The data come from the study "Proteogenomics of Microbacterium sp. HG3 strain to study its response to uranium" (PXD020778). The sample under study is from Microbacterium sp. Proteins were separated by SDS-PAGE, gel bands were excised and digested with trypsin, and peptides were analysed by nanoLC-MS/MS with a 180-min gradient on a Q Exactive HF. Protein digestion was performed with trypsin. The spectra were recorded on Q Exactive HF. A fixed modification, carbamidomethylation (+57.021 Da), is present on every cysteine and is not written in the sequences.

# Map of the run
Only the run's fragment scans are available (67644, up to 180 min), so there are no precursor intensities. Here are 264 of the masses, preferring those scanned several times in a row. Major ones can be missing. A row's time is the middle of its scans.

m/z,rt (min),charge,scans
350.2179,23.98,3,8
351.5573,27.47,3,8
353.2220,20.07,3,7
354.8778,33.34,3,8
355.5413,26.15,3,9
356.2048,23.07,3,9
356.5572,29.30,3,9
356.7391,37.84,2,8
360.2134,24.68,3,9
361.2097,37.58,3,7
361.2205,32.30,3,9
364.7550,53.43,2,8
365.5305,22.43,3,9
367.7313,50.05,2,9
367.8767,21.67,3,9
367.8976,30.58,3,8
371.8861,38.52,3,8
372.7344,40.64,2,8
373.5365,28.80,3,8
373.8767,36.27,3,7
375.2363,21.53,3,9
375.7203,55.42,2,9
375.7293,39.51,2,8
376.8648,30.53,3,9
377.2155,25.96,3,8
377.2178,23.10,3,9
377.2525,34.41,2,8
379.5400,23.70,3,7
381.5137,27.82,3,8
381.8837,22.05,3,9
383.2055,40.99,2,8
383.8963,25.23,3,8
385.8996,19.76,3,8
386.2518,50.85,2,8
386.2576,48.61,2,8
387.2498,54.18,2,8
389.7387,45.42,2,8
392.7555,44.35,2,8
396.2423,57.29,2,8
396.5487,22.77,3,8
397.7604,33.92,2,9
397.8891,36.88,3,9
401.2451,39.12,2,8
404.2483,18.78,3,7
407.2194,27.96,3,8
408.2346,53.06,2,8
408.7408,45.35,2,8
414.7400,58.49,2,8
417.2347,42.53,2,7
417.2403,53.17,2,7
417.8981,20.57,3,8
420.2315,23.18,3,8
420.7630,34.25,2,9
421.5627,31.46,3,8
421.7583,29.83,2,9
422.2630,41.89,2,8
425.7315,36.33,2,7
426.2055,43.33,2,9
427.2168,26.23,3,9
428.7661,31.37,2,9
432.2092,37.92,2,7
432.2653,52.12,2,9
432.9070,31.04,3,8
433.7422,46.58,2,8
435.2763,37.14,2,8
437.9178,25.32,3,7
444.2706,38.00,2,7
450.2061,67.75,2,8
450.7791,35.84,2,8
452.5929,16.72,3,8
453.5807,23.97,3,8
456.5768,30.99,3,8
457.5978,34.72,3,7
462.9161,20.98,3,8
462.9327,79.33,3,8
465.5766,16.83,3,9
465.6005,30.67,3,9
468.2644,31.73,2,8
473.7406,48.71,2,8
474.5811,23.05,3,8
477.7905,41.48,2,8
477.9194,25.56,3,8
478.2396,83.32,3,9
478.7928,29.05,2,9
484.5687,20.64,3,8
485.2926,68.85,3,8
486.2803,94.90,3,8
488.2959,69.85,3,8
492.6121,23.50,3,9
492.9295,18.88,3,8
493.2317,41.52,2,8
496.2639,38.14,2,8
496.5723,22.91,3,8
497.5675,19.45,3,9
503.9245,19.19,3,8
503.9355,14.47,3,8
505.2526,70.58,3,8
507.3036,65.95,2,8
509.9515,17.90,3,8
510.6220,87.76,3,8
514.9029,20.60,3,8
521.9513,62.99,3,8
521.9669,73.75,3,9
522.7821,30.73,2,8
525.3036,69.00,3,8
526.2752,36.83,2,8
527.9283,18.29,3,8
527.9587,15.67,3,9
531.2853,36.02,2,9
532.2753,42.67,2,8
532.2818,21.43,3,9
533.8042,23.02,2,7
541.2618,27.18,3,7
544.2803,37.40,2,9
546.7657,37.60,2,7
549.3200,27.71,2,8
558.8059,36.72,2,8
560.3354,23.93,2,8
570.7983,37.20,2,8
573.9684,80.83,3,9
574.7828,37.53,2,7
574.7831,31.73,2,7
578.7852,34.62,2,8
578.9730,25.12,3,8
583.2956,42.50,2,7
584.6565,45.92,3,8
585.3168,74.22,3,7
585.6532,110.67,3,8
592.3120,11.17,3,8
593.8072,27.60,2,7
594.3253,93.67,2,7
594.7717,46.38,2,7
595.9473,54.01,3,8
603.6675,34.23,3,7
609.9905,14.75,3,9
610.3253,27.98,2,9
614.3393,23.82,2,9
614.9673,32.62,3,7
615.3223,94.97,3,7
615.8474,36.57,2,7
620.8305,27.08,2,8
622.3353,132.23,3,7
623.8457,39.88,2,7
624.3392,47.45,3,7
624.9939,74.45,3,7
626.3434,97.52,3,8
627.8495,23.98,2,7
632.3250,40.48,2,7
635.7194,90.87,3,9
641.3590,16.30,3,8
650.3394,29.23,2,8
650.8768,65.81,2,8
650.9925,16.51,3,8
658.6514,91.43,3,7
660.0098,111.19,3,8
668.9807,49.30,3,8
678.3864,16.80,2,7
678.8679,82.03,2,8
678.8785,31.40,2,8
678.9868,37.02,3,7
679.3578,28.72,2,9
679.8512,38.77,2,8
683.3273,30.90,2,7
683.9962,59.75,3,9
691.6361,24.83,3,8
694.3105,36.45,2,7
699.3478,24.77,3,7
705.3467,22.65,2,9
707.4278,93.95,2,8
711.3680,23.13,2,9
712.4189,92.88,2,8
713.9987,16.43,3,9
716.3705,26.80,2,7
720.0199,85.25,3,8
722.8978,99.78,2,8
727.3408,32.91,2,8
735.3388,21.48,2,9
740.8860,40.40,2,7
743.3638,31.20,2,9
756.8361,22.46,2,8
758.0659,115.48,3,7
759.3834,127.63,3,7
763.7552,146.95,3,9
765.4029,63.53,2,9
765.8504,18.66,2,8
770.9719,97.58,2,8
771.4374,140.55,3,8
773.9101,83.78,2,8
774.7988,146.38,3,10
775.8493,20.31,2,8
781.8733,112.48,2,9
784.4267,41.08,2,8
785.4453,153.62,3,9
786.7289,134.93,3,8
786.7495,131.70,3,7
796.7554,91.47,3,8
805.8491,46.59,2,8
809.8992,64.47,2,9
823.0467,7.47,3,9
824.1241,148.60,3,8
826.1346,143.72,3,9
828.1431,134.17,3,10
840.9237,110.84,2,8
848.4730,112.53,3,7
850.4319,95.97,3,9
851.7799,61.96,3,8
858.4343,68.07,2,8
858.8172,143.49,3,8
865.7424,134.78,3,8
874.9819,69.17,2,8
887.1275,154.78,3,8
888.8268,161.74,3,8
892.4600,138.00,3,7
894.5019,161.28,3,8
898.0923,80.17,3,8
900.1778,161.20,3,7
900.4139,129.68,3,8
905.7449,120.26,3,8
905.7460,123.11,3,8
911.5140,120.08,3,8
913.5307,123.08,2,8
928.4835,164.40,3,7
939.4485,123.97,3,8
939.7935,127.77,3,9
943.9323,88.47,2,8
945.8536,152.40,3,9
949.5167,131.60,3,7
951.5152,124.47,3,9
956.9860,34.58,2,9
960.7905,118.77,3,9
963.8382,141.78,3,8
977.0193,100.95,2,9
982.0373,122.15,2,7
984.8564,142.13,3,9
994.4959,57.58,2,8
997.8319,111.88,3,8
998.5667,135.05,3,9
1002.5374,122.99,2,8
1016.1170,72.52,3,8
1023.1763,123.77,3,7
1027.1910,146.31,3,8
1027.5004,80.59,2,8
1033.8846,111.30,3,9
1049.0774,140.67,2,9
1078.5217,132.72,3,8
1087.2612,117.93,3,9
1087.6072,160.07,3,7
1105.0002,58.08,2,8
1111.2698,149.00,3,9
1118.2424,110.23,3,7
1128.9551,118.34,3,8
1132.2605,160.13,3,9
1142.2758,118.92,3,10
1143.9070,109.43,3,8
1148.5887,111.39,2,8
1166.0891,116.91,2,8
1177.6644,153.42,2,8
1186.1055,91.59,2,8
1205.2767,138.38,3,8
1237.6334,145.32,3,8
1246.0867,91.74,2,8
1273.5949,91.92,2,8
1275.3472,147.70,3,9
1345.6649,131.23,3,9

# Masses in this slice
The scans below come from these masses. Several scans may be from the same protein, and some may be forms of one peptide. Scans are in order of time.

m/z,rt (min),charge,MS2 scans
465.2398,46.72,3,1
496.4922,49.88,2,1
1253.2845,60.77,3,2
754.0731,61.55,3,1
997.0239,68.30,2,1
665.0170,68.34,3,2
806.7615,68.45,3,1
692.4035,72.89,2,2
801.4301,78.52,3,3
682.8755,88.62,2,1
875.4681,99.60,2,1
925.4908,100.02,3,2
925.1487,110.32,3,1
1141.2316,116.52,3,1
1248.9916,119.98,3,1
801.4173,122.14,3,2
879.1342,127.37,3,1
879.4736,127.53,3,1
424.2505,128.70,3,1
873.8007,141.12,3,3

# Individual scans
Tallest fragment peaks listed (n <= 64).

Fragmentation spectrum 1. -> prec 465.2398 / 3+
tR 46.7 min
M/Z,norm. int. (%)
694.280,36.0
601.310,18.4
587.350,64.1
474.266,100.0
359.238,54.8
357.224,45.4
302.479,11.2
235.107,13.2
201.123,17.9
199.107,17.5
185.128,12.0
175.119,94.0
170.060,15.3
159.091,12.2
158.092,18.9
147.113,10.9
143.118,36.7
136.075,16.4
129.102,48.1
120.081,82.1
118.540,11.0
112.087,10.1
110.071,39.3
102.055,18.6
Assignment: ETHGPDGIIDLAR
Confidence: high
Interpreted peaks: 474.266 [y4]; 175.119 [y1]; 587.350 [y5]; 359.238 [y3]; 110.071 [H immonium]; 694.280 [b7]; 158.092 [y1-NH3]; 102.055 [a1]; 185.128 [int LA]; 112.087 [R-NH3 immonium]

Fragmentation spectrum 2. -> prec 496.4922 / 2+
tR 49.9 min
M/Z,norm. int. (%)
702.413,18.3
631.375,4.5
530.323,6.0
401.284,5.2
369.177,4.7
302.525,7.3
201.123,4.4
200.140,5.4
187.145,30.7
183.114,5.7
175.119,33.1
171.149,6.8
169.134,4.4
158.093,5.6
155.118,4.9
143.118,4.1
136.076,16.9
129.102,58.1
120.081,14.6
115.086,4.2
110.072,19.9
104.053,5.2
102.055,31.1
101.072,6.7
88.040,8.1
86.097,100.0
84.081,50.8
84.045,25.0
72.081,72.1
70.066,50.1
Assignment: unassigned

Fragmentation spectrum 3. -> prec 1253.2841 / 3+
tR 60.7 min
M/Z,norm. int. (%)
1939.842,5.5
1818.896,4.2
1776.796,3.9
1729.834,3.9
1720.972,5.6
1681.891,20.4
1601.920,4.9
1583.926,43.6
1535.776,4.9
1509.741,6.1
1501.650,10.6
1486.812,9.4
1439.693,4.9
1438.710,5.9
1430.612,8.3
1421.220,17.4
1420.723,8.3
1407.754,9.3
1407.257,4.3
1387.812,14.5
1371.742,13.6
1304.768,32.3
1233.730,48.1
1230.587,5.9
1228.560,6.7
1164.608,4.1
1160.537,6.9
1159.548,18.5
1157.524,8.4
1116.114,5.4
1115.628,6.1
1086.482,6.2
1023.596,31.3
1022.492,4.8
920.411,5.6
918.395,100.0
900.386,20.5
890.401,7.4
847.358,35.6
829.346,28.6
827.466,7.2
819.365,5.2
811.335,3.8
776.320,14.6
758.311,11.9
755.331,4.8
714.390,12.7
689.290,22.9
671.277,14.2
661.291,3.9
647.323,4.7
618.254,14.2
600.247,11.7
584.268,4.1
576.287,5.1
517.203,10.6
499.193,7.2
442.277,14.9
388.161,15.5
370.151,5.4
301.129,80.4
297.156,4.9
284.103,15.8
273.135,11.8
Assignment: YHSETASAAPAAASDAPAQAAHPVT[Phospho]APIPVIGSQPVAR
Confidence: very high
Interpreted peaks: 918.395 [b9]; 301.129 [b2]; 1233.730 [y12]; 1583.926 [y16-H3PO4]; 847.358 [b8]; 1304.768 [y13]; 1023.596 [y10]; 829.346 [b8-H2O]; 689.290 [b6]; 900.386 [b9-H2O]; 1681.891 [y16]; 1421.220 [y29²⁺ M+1]; 388.161 [b3]; 442.277 [y4]; 776.320 [b7]; 1387.812 [y14-H3PO4]; 671.277 [b6-H2O]; 618.254 [b5]; 1371.742 [y29-H3PO4²⁺]; 714.390 [y7]; 758.311 [b7-H2O]; 273.135 [a2]; 600.247 [b5-H2O]; 517.203 [b4]; 1501.650 [b16]; 1407.754 [y30-H3PO4²⁺ M+1]; 1157.524 [b12]; 1420.723 [y29²⁺]; 1430.612 [b15]; 890.401 [b19-H2O²⁺]; 499.193 [b4-H2O]; 827.466 [y8]; 1228.560 [b13]; 1086.482 [b11]; 1115.628 [y23-H3PO4²⁺]; 1720.972 [y17-H3PO4]; 370.151 [b3-H2O]; 819.365 [a8]; 576.287 [int PAQAAH]; 297.156 [int PAQ]; 1407.257 [y30-H3PO4²⁺]; 1164.608 [y23²⁺]; 661.291 [a6]

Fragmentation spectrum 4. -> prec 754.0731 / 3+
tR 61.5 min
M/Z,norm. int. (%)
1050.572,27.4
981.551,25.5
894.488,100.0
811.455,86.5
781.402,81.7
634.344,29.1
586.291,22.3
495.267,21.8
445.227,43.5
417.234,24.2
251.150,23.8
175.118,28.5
Assignment: IHGHPVGVIANDGVLFSESALK
Confidence: high
Interpreted peaks: 894.488 [y8]; 781.402 [y7]; 445.227 [b4]; 634.344 [y6]; 1050.572 [y10]; 981.551 [b10]; 417.234 [a4]; 251.150 [b2]

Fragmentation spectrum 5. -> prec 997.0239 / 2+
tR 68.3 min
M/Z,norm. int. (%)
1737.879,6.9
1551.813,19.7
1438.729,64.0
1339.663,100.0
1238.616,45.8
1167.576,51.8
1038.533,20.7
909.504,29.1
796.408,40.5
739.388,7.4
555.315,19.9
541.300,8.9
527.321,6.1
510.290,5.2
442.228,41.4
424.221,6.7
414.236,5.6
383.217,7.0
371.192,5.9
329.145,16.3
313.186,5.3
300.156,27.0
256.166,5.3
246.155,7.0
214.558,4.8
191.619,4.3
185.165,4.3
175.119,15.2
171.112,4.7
Assignment: AAIGEIVTAEELGGGELHAR
Confidence: very high
Interpreted peaks: 1339.663 [y13]; 1438.729 [y14]; 1167.576 [y11]; 1238.616 [y12]; 442.228 [b5]; 796.408 [y8]; 300.156 [int IGE]; 1038.533 [y10]; 555.315 [b6]; 1551.813 [y15]; 175.119 [y1]; 739.388 [y7]; 246.155 [y2]; 383.217 [y3]; 1737.879 [y17]; 424.221 [b5-H2O]; 527.321 [a6]; 371.192 [int AIGE]; 414.236 [a5]; 313.186 [b4]; 256.166 [b3]; 171.112 [int IG]

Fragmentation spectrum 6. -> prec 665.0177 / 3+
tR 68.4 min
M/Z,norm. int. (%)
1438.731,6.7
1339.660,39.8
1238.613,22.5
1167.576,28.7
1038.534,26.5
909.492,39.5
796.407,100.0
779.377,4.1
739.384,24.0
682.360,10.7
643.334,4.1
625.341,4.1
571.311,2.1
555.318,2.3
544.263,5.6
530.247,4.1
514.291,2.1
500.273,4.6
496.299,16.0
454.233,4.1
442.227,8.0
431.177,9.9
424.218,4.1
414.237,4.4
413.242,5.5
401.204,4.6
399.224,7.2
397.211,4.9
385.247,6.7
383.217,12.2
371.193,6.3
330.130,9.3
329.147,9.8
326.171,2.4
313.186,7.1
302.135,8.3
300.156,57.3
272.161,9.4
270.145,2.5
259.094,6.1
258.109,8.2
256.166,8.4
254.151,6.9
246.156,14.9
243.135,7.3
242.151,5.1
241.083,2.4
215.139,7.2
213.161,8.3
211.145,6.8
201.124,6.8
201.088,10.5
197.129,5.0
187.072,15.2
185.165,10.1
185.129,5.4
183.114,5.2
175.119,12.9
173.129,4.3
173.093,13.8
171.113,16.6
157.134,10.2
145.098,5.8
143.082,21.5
Same neutral mass as scan 5, in a different charge state and at about the same time. The peaks in common include that scan's y3, y7, y8, y10, y11, y12, y13 and y14.
Assignment: AAIGEIVTAEELGGGELHAR
Confidence: very high
Interpreted peaks: 796.407 [y8]; 300.156 [int IGE]; 1339.660 [y13]; 909.492 [y9]; 1167.576 [y11]; 1038.534 [y10]; 739.384 [y7]; 1238.613 [y12]; 143.082 [b2]; 171.113 [int IG]; 496.299 [y4]; 187.072 [int GE]; 246.156 [y2]; 173.093 [int TA]; 175.119 [y1]; 383.217 [y3]; 682.360 [y6]; 201.088 [int AE]; 157.134 [int AI-CO]; 185.165 [int IV-CO]; 431.177 [int TAEE]; 272.161 [int VTA]; 330.130 [int AEE]; 256.166 [b3]; 302.135 [int TAE]; 213.161 [int IV]; 442.227 [b5]; 243.135 [int EI]; 215.139 [int EI-CO]; 399.224 [int GEIV]; 313.186 [b4]; 254.151 [int VTA-H2O]; 201.124 [int VT]; 385.247 [int IVTA]; 1438.731 [y14]; 371.193 [int AIGE]; 259.094 [int EE]; 145.098 [int TA-CO]; 413.242 [int IGEI]; 185.129 [int AI]; 183.114 [int VT-H2O]; 242.151 [int AIG]; 401.204 [int VTAE]; 414.237 [a5]; 173.129 [int VT-CO]; 424.218 [b5-H2O]; 625.341 [y5]; 779.377 [y8-NH3]; 241.083 [int EE-H2O]; 555.318 [b6]

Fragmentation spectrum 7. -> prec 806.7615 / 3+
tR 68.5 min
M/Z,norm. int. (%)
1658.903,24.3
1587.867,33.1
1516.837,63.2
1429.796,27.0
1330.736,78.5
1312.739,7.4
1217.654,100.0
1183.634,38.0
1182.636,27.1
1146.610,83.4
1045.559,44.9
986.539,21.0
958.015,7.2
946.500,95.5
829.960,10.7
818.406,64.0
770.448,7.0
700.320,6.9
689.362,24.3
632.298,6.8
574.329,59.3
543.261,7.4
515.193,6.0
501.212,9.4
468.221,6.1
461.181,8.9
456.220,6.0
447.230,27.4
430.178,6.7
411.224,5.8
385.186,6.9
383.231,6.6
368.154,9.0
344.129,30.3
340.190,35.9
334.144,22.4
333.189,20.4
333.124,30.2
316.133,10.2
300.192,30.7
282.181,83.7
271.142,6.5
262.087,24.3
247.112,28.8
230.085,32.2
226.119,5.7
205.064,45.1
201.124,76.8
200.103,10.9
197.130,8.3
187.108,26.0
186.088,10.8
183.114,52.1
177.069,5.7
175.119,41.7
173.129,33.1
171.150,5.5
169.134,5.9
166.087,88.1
Assignment: ISVM[Oxidation]GGAQAASVLATVKEDQLSAR
Confidence: very high
Interpreted peaks: 1217.654 [y11]; 946.500 [y8]; 282.181 [b3-H2O]; 1146.610 [y10]; 1330.736 [y12]; 201.124 [b2]; 818.406 [y7]; 1516.837 [y14]; 574.329 [y5]; 183.114 [b2-H2O]; 205.064 [int M[Oxidation]G]; 1045.559 [y9]; 175.119 [y1]; 1183.634 [b13-H2O]; 173.129 [a2]; 1587.867 [y15]; 300.192 [b3]; 333.124 [int M[Oxidation]GGA]; 247.112 [int VM[Oxidation]]; 447.230 [b4]; 1429.796 [y13]; 187.108 [int SV]; 689.362 [y6]; 262.087 [int M[Oxidation]GG]; 1658.903 [y16]; 334.144 [int SVM[Oxidation]]; 986.539 [y20²⁺]; 333.189 [y3]; 200.103 [int AQ]; 186.088 [int GGA]; 829.960 [y16²⁺]; 316.133 [int SVM[Oxidation]-H2O]; 543.261 [b6-H2O]; 1312.739 [y12-H2O]; 958.015 [y19²⁺]; 632.298 [b7]; 383.231 [b4-CH4SO]; 271.142 [int AQA]; 177.069 [int M[Oxidation]G-CO]

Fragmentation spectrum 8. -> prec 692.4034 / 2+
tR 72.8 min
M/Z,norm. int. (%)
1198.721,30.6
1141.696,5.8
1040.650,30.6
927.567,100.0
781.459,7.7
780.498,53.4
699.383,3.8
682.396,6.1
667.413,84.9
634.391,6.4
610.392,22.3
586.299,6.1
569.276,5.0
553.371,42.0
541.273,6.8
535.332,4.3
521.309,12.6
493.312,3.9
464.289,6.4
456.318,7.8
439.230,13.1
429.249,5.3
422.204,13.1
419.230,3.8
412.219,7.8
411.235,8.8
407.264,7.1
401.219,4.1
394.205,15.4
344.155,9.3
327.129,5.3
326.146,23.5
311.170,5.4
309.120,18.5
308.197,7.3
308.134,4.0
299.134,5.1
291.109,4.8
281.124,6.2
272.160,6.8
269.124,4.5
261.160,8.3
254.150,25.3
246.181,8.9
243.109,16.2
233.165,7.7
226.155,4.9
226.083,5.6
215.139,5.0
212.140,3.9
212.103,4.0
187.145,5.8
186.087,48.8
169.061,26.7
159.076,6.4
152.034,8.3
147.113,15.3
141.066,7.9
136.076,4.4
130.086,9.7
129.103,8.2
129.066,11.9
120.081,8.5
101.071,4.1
Assignment: GQGTIFLGGPPLVK
Confidence: very high
Interpreted peaks: 927.567 [y9]; 667.413 [y7]; 780.498 [y8]; 186.087 [b2]; 553.371 [y5]; 1040.650 [y10]; 1198.721 [y12]; 169.061 [b2-NH3]; 254.150 [int GTI-H2O]; 326.146 [b4-H2O]; 610.392 [y6]; 243.109 [b3]; 147.113 [y1]; 439.230 [b5-H2O]; 130.086 [y1-NH3]; 344.155 [b4]; 246.181 [y2]; 120.081 [F immonium]; 261.160 [int IF]; 129.103 [y1-H2O]; 141.066 [int GT-H2O]; 456.318 [y4]; 233.165 [int IF-CO]; 308.197 [int PPL]; 407.264 [int PPLV]; 272.160 [int GTI]; 464.289 [y9²⁺]; 159.076 [int GT]; 586.299 [b6-H2O]; 1141.696 [y11]; 187.145 [int TI-CO]; 226.083 [b3-NH3]; 327.129 [b4-NH3]; 215.139 [int TI]; 101.071 [Q immonium]; 212.103 [int GGP]; 699.383 [b7-H2O]; 419.230 [int GTIF]

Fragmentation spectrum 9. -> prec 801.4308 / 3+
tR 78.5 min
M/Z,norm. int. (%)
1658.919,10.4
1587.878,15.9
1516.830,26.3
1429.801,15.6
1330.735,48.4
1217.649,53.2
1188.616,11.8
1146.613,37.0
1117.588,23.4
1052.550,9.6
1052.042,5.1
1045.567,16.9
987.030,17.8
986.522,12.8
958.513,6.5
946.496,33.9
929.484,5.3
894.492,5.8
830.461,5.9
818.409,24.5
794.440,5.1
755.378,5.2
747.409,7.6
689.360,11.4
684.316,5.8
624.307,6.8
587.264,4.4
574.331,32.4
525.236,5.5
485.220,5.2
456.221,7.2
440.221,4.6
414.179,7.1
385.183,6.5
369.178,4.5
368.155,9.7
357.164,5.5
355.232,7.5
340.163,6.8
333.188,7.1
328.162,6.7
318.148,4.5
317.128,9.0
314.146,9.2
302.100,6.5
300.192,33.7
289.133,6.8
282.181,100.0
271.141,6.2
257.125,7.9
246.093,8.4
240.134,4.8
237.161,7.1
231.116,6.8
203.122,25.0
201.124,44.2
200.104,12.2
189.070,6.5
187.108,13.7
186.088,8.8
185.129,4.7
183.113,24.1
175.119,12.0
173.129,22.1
Compared with scan 7, this peptide measures about 15.99 Da lighter. Recurring here: scan 7's y10, y11, y12, y13, y14, y15, y16 and y20²⁺.
Assignment: ISVMGGAQAASVLATVKEDQLSAR
Confidence: very high
Interpreted peaks: 282.181 [b3-H2O]; 1217.649 [y11]; 1330.735 [y12]; 201.124 [b2]; 1146.613 [y10]; 946.496 [y8]; 300.192 [b3]; 574.331 [y5]; 1516.830 [y14]; 203.122 [int VM-CO]; 818.409 [y7]; 183.113 [b2-H2O]; 173.129 [a2]; 987.030 [y20²⁺ M+1]; 1045.567 [y9]; 1587.878 [y15]; 1429.801 [y13]; 187.108 [int SV]; 986.522 [y20²⁺]; 200.104 [int AQ]; 175.119 [y1]; 689.360 [y6]; 1658.919 [y16]; 1052.550 [y21²⁺ M+1]; 314.146 [int GGAQ]; 317.128 [int MGGA]; 186.088 [int GGA]; 246.093 [int MGG]; 257.125 [int GAQ]; 333.188 [y3]; 231.116 [int VM]; 328.162 [int GAQA]; 189.070 [int MG]; 271.141 [int AQA]; 794.440 [y15²⁺]; 1052.042 [y21²⁺]; 185.129 [int LA]; 318.148 [int SVM]

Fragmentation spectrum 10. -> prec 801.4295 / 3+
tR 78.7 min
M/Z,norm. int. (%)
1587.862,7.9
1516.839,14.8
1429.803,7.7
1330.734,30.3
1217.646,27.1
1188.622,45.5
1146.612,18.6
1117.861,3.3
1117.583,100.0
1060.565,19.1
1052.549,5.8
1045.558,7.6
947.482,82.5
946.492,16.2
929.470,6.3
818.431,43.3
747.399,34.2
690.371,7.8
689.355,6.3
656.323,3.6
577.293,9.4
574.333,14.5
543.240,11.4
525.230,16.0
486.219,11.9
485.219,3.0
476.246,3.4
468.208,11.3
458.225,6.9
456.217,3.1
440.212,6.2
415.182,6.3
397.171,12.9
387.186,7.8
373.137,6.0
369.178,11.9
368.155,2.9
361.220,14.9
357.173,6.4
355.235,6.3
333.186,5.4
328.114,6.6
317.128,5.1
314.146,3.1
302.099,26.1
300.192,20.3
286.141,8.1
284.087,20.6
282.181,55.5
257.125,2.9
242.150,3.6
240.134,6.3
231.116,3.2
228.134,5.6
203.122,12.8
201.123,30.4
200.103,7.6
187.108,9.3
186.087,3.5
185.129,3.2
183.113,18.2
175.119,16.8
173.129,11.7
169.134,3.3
Same precursor as scan 9 and at about the same time. Recurring here: that scan's y8, y9, y10, y11, y12, y13, y14 and y15.
Assignment: ISVMGGAQAASVLATVKEDQLSAR
Confidence: very high
Interpreted peaks: 282.181 [b3-H2O]; 201.123 [b2]; 1330.734 [y12]; 1217.646 [y11]; 300.192 [b3]; 1146.612 [y10]; 183.113 [b2-H2O]; 175.119 [y1]; 946.492 [y8]; 1516.839 [y14]; 574.333 [y5]; 486.219 [int EDQL]; 173.129 [a2]; 1587.862 [y15]; 1429.803 [y13]; 1045.558 [y9]; 357.173 [int DQL]; 689.355 [y6]; 929.470 [y8-NH3]; 373.137 [int EDQ]; 333.186 [y3]; 317.128 [int MGGA]; 186.087 [int GGA]; 314.146 [int GGAQ]; 257.125 [int GAQ]

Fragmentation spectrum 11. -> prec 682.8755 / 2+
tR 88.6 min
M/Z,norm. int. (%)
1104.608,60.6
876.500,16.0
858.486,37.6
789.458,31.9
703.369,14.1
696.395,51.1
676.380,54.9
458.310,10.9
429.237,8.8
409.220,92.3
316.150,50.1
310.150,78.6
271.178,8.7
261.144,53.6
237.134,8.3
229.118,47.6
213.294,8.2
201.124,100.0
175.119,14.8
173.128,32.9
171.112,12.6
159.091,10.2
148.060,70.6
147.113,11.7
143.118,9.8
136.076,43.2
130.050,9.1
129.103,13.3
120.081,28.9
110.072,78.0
Assignment: TAHVPGLLSLDLE
Confidence: very high
Interpreted peaks: 201.124 [int LS]; 409.220 [b4]; 310.150 [b3]; 110.072 [H immonium]; 148.060 [y1]; 1104.608 [b11]; 676.380 [b7]; 261.144 [y2]; 316.150 [int SLD]; 229.118 [int LD]; 858.486 [b9-H2O]; 173.128 [int LS-CO]; 789.458 [b8]; 876.500 [b9]; 171.112 [int GL]; 143.118 [int GL-CO]; 130.050 [y1-H2O]; 429.237 [int LSLD]; 237.134 [int HV]

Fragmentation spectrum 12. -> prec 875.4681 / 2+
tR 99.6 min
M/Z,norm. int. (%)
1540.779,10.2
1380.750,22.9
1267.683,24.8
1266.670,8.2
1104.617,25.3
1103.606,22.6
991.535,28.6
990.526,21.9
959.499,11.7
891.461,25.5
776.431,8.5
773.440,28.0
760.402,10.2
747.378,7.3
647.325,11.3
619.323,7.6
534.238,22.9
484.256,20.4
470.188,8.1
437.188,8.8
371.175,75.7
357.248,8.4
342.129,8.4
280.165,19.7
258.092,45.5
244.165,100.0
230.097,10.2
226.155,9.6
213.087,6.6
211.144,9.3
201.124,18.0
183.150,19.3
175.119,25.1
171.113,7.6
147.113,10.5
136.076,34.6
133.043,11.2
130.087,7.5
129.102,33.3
Assignment: LPCLYLVDSGGAFLPK
Confidence: very high
Interpreted peaks: 244.165 [y2]; 371.175 [b3]; 258.092 [int PC]; 136.076 [Y immonium]; 129.102 [y1-H2O]; 891.461 [y9]; 1104.617 [y11 M+1]; 534.238 [int PCLY]; 1103.606 [y11]; 990.526 [y10]; 484.256 [b4]; 183.150 [a2]; 647.325 [b5]; 133.043 [C(cam) immonium]; 147.113 [y1]; 230.097 [int PC-CO]; 760.402 [b6]; 226.155 [y2-H2O]; 211.144 [b2]; 437.188 [int CLY]; 776.431 [y8]; 357.248 [y3]; 1266.670 [y12]; 619.323 [a5]; 130.087 [y1-NH3]

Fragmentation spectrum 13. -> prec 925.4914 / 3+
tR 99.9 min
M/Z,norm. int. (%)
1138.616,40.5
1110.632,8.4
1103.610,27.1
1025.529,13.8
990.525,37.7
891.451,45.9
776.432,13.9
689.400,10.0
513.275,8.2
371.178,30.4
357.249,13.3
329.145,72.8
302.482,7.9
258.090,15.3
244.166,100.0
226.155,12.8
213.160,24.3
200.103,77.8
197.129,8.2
Relative to scan 12, the neutral mass is about 1024.53 Da heavier. The peaks in common include scan 12's y2, y3, y8, y9, y10 and y11.
Assignment: AQEIALENRLPCLYLVDSGGAFLPK
Confidence: very high
Interpreted peaks: 244.166 [y2]; 200.103 [b2]; 329.145 [b3]; 891.451 [y9]; 1138.616 [b10]; 990.525 [y10]; 371.178 [int LPC]; 1103.610 [y11]; 213.160 [int LV]; 258.090 [int PC]; 776.432 [y8]; 1025.529 [b9]; 357.249 [y3]; 226.155 [y2-H2O]; 689.400 [y7]; 1110.632 [a10]; 513.275 [b5]

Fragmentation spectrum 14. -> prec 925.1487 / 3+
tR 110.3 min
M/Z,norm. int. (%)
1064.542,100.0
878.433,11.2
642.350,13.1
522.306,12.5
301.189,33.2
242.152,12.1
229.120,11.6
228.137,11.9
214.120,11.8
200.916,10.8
Assignment: NVTVEVVQLQIDLDAAPASTADAYLR with an M+1 precursor
Confidence: very low
Alternative assignments: NVTVEVVQLQ[Deamidated]IDLDAAPASTADAYLR - very low; NVTVEVVQ[Deamidated]LQIDLDAAPASTADAYLR - very low
Either deamidation, or the instrument picked a heavier isotope.
Interpreted peaks (top candidate): 1064.542 [y10]; 642.350 [b6]; 522.306 [y4]; 214.120 [b2]; 229.120 [int VE]; 878.433 [y8-H2O]

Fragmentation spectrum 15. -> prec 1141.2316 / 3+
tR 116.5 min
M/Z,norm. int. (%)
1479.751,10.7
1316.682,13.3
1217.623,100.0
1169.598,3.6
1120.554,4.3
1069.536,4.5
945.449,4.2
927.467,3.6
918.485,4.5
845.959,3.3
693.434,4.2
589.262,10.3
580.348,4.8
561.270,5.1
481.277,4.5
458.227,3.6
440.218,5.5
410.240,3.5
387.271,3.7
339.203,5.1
Assignment: MSAEGIPQLAAVLGSCTAGGAYVPAMSDETVIVR
Confidence: high
Interpreted peaks: 1217.623 [y11]; 1316.682 [y12]; 1479.751 [y13]; 589.262 [b6]; 339.203 [int IPQ]; 561.270 [a6]; 580.348 [int PQLAAV]; 1069.536 [b11]; 918.485 [y8]; 481.277 [int PQLAA]; 1120.554 [y10]; 387.271 [y3]; 927.467 [b9]; 410.240 [int PQLA]

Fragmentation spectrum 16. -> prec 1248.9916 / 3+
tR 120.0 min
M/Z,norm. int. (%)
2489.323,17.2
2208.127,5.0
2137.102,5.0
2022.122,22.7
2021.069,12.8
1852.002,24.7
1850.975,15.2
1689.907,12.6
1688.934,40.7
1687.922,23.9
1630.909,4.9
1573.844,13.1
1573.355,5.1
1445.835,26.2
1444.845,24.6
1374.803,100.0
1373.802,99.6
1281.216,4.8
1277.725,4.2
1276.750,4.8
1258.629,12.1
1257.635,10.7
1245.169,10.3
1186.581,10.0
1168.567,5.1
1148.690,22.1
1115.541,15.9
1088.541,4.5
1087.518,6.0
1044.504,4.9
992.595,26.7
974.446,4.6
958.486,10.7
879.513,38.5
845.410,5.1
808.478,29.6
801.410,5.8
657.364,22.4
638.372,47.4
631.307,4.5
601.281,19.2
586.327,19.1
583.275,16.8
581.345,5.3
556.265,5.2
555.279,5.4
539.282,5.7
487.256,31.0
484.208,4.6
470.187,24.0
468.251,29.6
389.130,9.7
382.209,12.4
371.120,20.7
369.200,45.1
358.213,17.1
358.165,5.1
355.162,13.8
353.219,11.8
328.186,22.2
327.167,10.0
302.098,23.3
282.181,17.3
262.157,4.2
Assignment: VLDEGSPFLEVAPLAADGLYGGEAPGAGVIAGIGLVHGR
Confidence: very high
Interpreted peaks: 1374.803 [y15 M+1]; 1373.802 [y15]; 638.372 [y6]; 369.200 [y3]; 1688.934 [y19 M+1]; 879.513 [y9]; 487.256 [int PFLE]; 808.478 [y8]; 992.595 [y10]; 1444.845 [y16]; 1687.922 [y19]; 302.098 [int DEG]; 657.364 [int PFLEVA]; 328.186 [b3]; 1148.690 [y12]; 601.281 [b6]; 586.327 [int PFLEV]; 282.181 [int APL]; 358.213 [int PFL]; 583.275 [b6-H2O]; 1850.975 [y20]; 355.162 [int GEAP]; 2021.069 [y22]; 382.209 [int PGAGV]; 1258.629 [b12 M+1]; 353.219 [int APLA]; 958.486 [b9]; 1257.635 [b12]; 1186.581 [b11]; 389.130 [int DEGS]; 1087.518 [b10]; 581.345 [y5]; 1168.567 [b11-H2O]; 845.410 [b8]; 1630.909 [y18]; 1276.750 [y14]

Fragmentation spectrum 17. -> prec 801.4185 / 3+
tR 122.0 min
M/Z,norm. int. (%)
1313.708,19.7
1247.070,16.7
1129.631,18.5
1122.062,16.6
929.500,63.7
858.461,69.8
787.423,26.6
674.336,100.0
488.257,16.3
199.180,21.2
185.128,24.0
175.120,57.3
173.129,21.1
Assignment: IIDEVGVFTDPSSLAALWNAQR
Confidence: high
Interpreted peaks: 674.336 [y5]; 858.461 [y7]; 929.500 [y8]; 175.120 [y1]; 787.423 [y6]; 185.128 [int LA]; 199.180 [a2]; 1313.708 [y12]; 1129.631 [y10]; 488.257 [y4]

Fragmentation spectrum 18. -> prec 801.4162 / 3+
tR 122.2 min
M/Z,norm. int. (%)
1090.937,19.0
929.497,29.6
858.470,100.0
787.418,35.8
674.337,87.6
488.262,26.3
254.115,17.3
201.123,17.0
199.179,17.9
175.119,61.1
Same precursor as scan 17 and at about the same time. Shared peaks include scan 17's y1, y4, y5, y6, y7 and y8.
Assignment: IIDEVGVFTDPSSLAALWNAQR
Confidence: high
Interpreted peaks: 858.470 [y7]; 674.337 [y5]; 175.119 [y1]; 787.418 [y6]; 929.497 [y8]; 488.262 [y4]; 199.179 [a2]; 201.123 [int SL]

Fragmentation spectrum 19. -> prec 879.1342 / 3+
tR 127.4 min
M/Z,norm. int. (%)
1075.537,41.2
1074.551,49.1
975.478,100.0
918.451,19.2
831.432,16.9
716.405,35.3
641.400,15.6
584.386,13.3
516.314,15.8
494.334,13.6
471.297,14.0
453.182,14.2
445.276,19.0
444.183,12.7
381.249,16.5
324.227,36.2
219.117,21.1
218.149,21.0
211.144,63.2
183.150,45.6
Assignment: GIPLLFLQNITGFM[Oxidation]VGSDAEAGGIAK
Confidence: high
Interpreted peaks: 975.478 [y11]; 211.144 [int IP]; 1074.551 [y12]; 183.150 [int IP-CO]; 324.227 [int IPL]; 716.405 [y8]; 218.149 [y2]; 918.451 [y10]; 445.276 [y5]; 831.432 [y9]; 381.249 [b4]; 516.314 [y6]; 641.400 [b6]; 453.182 [int TGFM[Oxidation]]; 471.297 [int PLLF]; 494.334 [b5]

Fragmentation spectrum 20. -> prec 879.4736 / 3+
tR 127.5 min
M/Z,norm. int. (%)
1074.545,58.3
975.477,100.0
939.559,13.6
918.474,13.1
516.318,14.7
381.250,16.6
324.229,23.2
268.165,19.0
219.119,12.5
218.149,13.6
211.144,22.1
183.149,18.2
Assignment: GIPLLFLQNITGFM[Oxidation]VGSDAEAGGIAK with an M+1 precursor
Confidence: low
Interpreted peaks: 975.477 [y11]; 1074.545 [y12]; 324.229 [int IPL]; 211.144 [int IP]; 268.165 [b3]; 183.149 [int IP-CO]; 381.250 [b4]; 516.318 [y6]; 218.149 [y2]

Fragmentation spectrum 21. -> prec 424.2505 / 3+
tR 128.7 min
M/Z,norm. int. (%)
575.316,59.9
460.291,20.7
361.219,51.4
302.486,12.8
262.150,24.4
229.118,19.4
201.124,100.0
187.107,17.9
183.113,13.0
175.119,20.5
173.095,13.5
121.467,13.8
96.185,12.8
Assignment: DLLGLALDVVSR
Confidence: very high
Interpreted peaks: 201.124 [a2]; 575.316 [y5]; 361.219 [y3]; 262.150 [y2]; 460.291 [y4]; 175.119 [y1]; 229.118 [b2]; 187.107 [int VS]

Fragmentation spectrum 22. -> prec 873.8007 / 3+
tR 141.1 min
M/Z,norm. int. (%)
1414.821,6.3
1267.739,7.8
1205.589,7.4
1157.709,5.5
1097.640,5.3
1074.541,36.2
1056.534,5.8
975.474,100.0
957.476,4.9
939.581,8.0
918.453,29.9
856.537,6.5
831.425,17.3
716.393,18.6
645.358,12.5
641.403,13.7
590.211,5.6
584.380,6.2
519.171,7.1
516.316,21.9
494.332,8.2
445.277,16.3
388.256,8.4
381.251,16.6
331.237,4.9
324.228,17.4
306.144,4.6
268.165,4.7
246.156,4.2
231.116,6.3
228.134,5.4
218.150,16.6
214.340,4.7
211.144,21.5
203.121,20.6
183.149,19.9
Relative to scan 19, the neutral mass is about 16.00 Da lighter. Recurring here: that scan's y2, y5, y6, y8, y9, y10, y11 and y12.
Assignment: GIPLLFLQNITGFMVGSDAEAGGIAK
Confidence: very high
Interpreted peaks: 975.474 [y11]; 1074.541 [y12]; 918.453 [y10]; 516.316 [y6]; 211.144 [int IP]; 203.121 [int MV-CO]; 183.149 [int IP-CO]; 716.393 [y8]; 324.228 [int IPL]; 831.425 [y9]; 218.150 [y2]; 381.251 [b4]; 445.277 [y5]; 641.403 [b6]; 645.358 [y7]; 388.256 [y4]; 494.332 [b5]; 1267.739 [b12]; 1205.589 [y13]; 231.116 [int MV]; 1414.821 [b13]; 584.380 [int PLLFL]; 1056.534 [y12-H2O]; 228.134 [int NI]; 331.237 [y3]; 957.476 [y11-H2O]; 268.165 [b3]; 306.144 [int TGF]

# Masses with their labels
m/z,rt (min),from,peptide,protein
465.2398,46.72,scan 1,ETHGPDGIIDLAR,-
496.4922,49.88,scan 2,no label,-
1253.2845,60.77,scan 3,YHSETASAAPAAASDAPAQAAHPVT[Phospho]APIPVIGSQPVAR,-
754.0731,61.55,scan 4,IHGHPVGVIANDGVLFSESALK,a variant or close relative of Acetyl-CoA carboxylase subunit beta (A0A4Y4B5J5)
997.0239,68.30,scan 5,AAIGEIVTAEELGGGELHAR,Acetyl-CoA carboxylase subunit beta (A0A4Y4B5J5)
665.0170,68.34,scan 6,AAIGEIVTAEELGGGELHAR,Acetyl-CoA carboxylase subunit beta (A0A4Y4B5J5)
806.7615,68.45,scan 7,ISVM[Oxidation]GGAQAASVLATVKEDQLSAR,Acetyl-CoA carboxylase subunit beta (A0A4Y4B5J5)
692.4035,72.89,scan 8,GQGTIFLGGPPLVK,Acetyl-CoA carboxylase subunit beta (A0A4Y4B5J5)
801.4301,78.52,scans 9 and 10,ISVMGGAQAASVLATVKEDQLSAR,Acetyl-CoA carboxylase subunit beta (A0A4Y4B5J5)
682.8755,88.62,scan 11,TAHVPGLLSLDLE,-
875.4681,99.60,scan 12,LPCLYLVDSGGAFLPK,Acetyl-CoA carboxylase subunit beta (A0A4Y4B5J5)
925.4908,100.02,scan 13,AQEIALENRLPCLYLVDSGGAFLPK,Acetyl-CoA carboxylase subunit beta (A0A4Y4B5J5)
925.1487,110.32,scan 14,NVTVEVVQLQIDLDAAPASTADAYLR with an M+1 precursor (only a guess),-
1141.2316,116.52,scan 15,MSAEGIPQLAAVLGSCTAGGAYVPAMSDETVIVR,Acetyl-CoA carboxylase subunit beta (A0A4Y4B5J5)
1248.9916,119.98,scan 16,VLDEGSPFLEVAPLAADGLYGGEAPGAGVIAGIGLVHGR,Acetyl-CoA carboxylase subunit beta (A0A4Y4B5J5)
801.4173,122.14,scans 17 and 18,IIDEVGVFTDPSSLAALWNAQR,-
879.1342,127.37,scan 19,GIPLLFLQNITGFM[Oxidation]VGSDAEAGGIAK,Acetyl-CoA carboxylase subunit beta (A0A4Y4B5J5)
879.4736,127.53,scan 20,GIPLLFLQNITGFM[Oxidation]VGSDAEAGGIAK with an M+1 precursor (uncertain),"Acetyl-CoA carboxylase subunit beta (A0A4Y4B5J5), if the peptide is right"
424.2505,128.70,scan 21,DLLGLALDVVSR,Acetyl-CoA carboxylase subunit beta (A0A4Y4B5J5)
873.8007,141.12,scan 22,GIPLLFLQNITGFMVGSDAEAGGIAK,Acetyl-CoA carboxylase subunit beta (A0A4Y4B5J5)

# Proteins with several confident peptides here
- Scans 4, 5, 6, 7, 8, 9, 10, 12, 13, 15, 16, 19, 21 and 22: 10 peptides of Acetyl-CoA carboxylase subunit beta (MLI01_08570, A0A4Y4B5J5, Microbacterium maritypicum) or of its close relatives. Scan 20 may belong here too.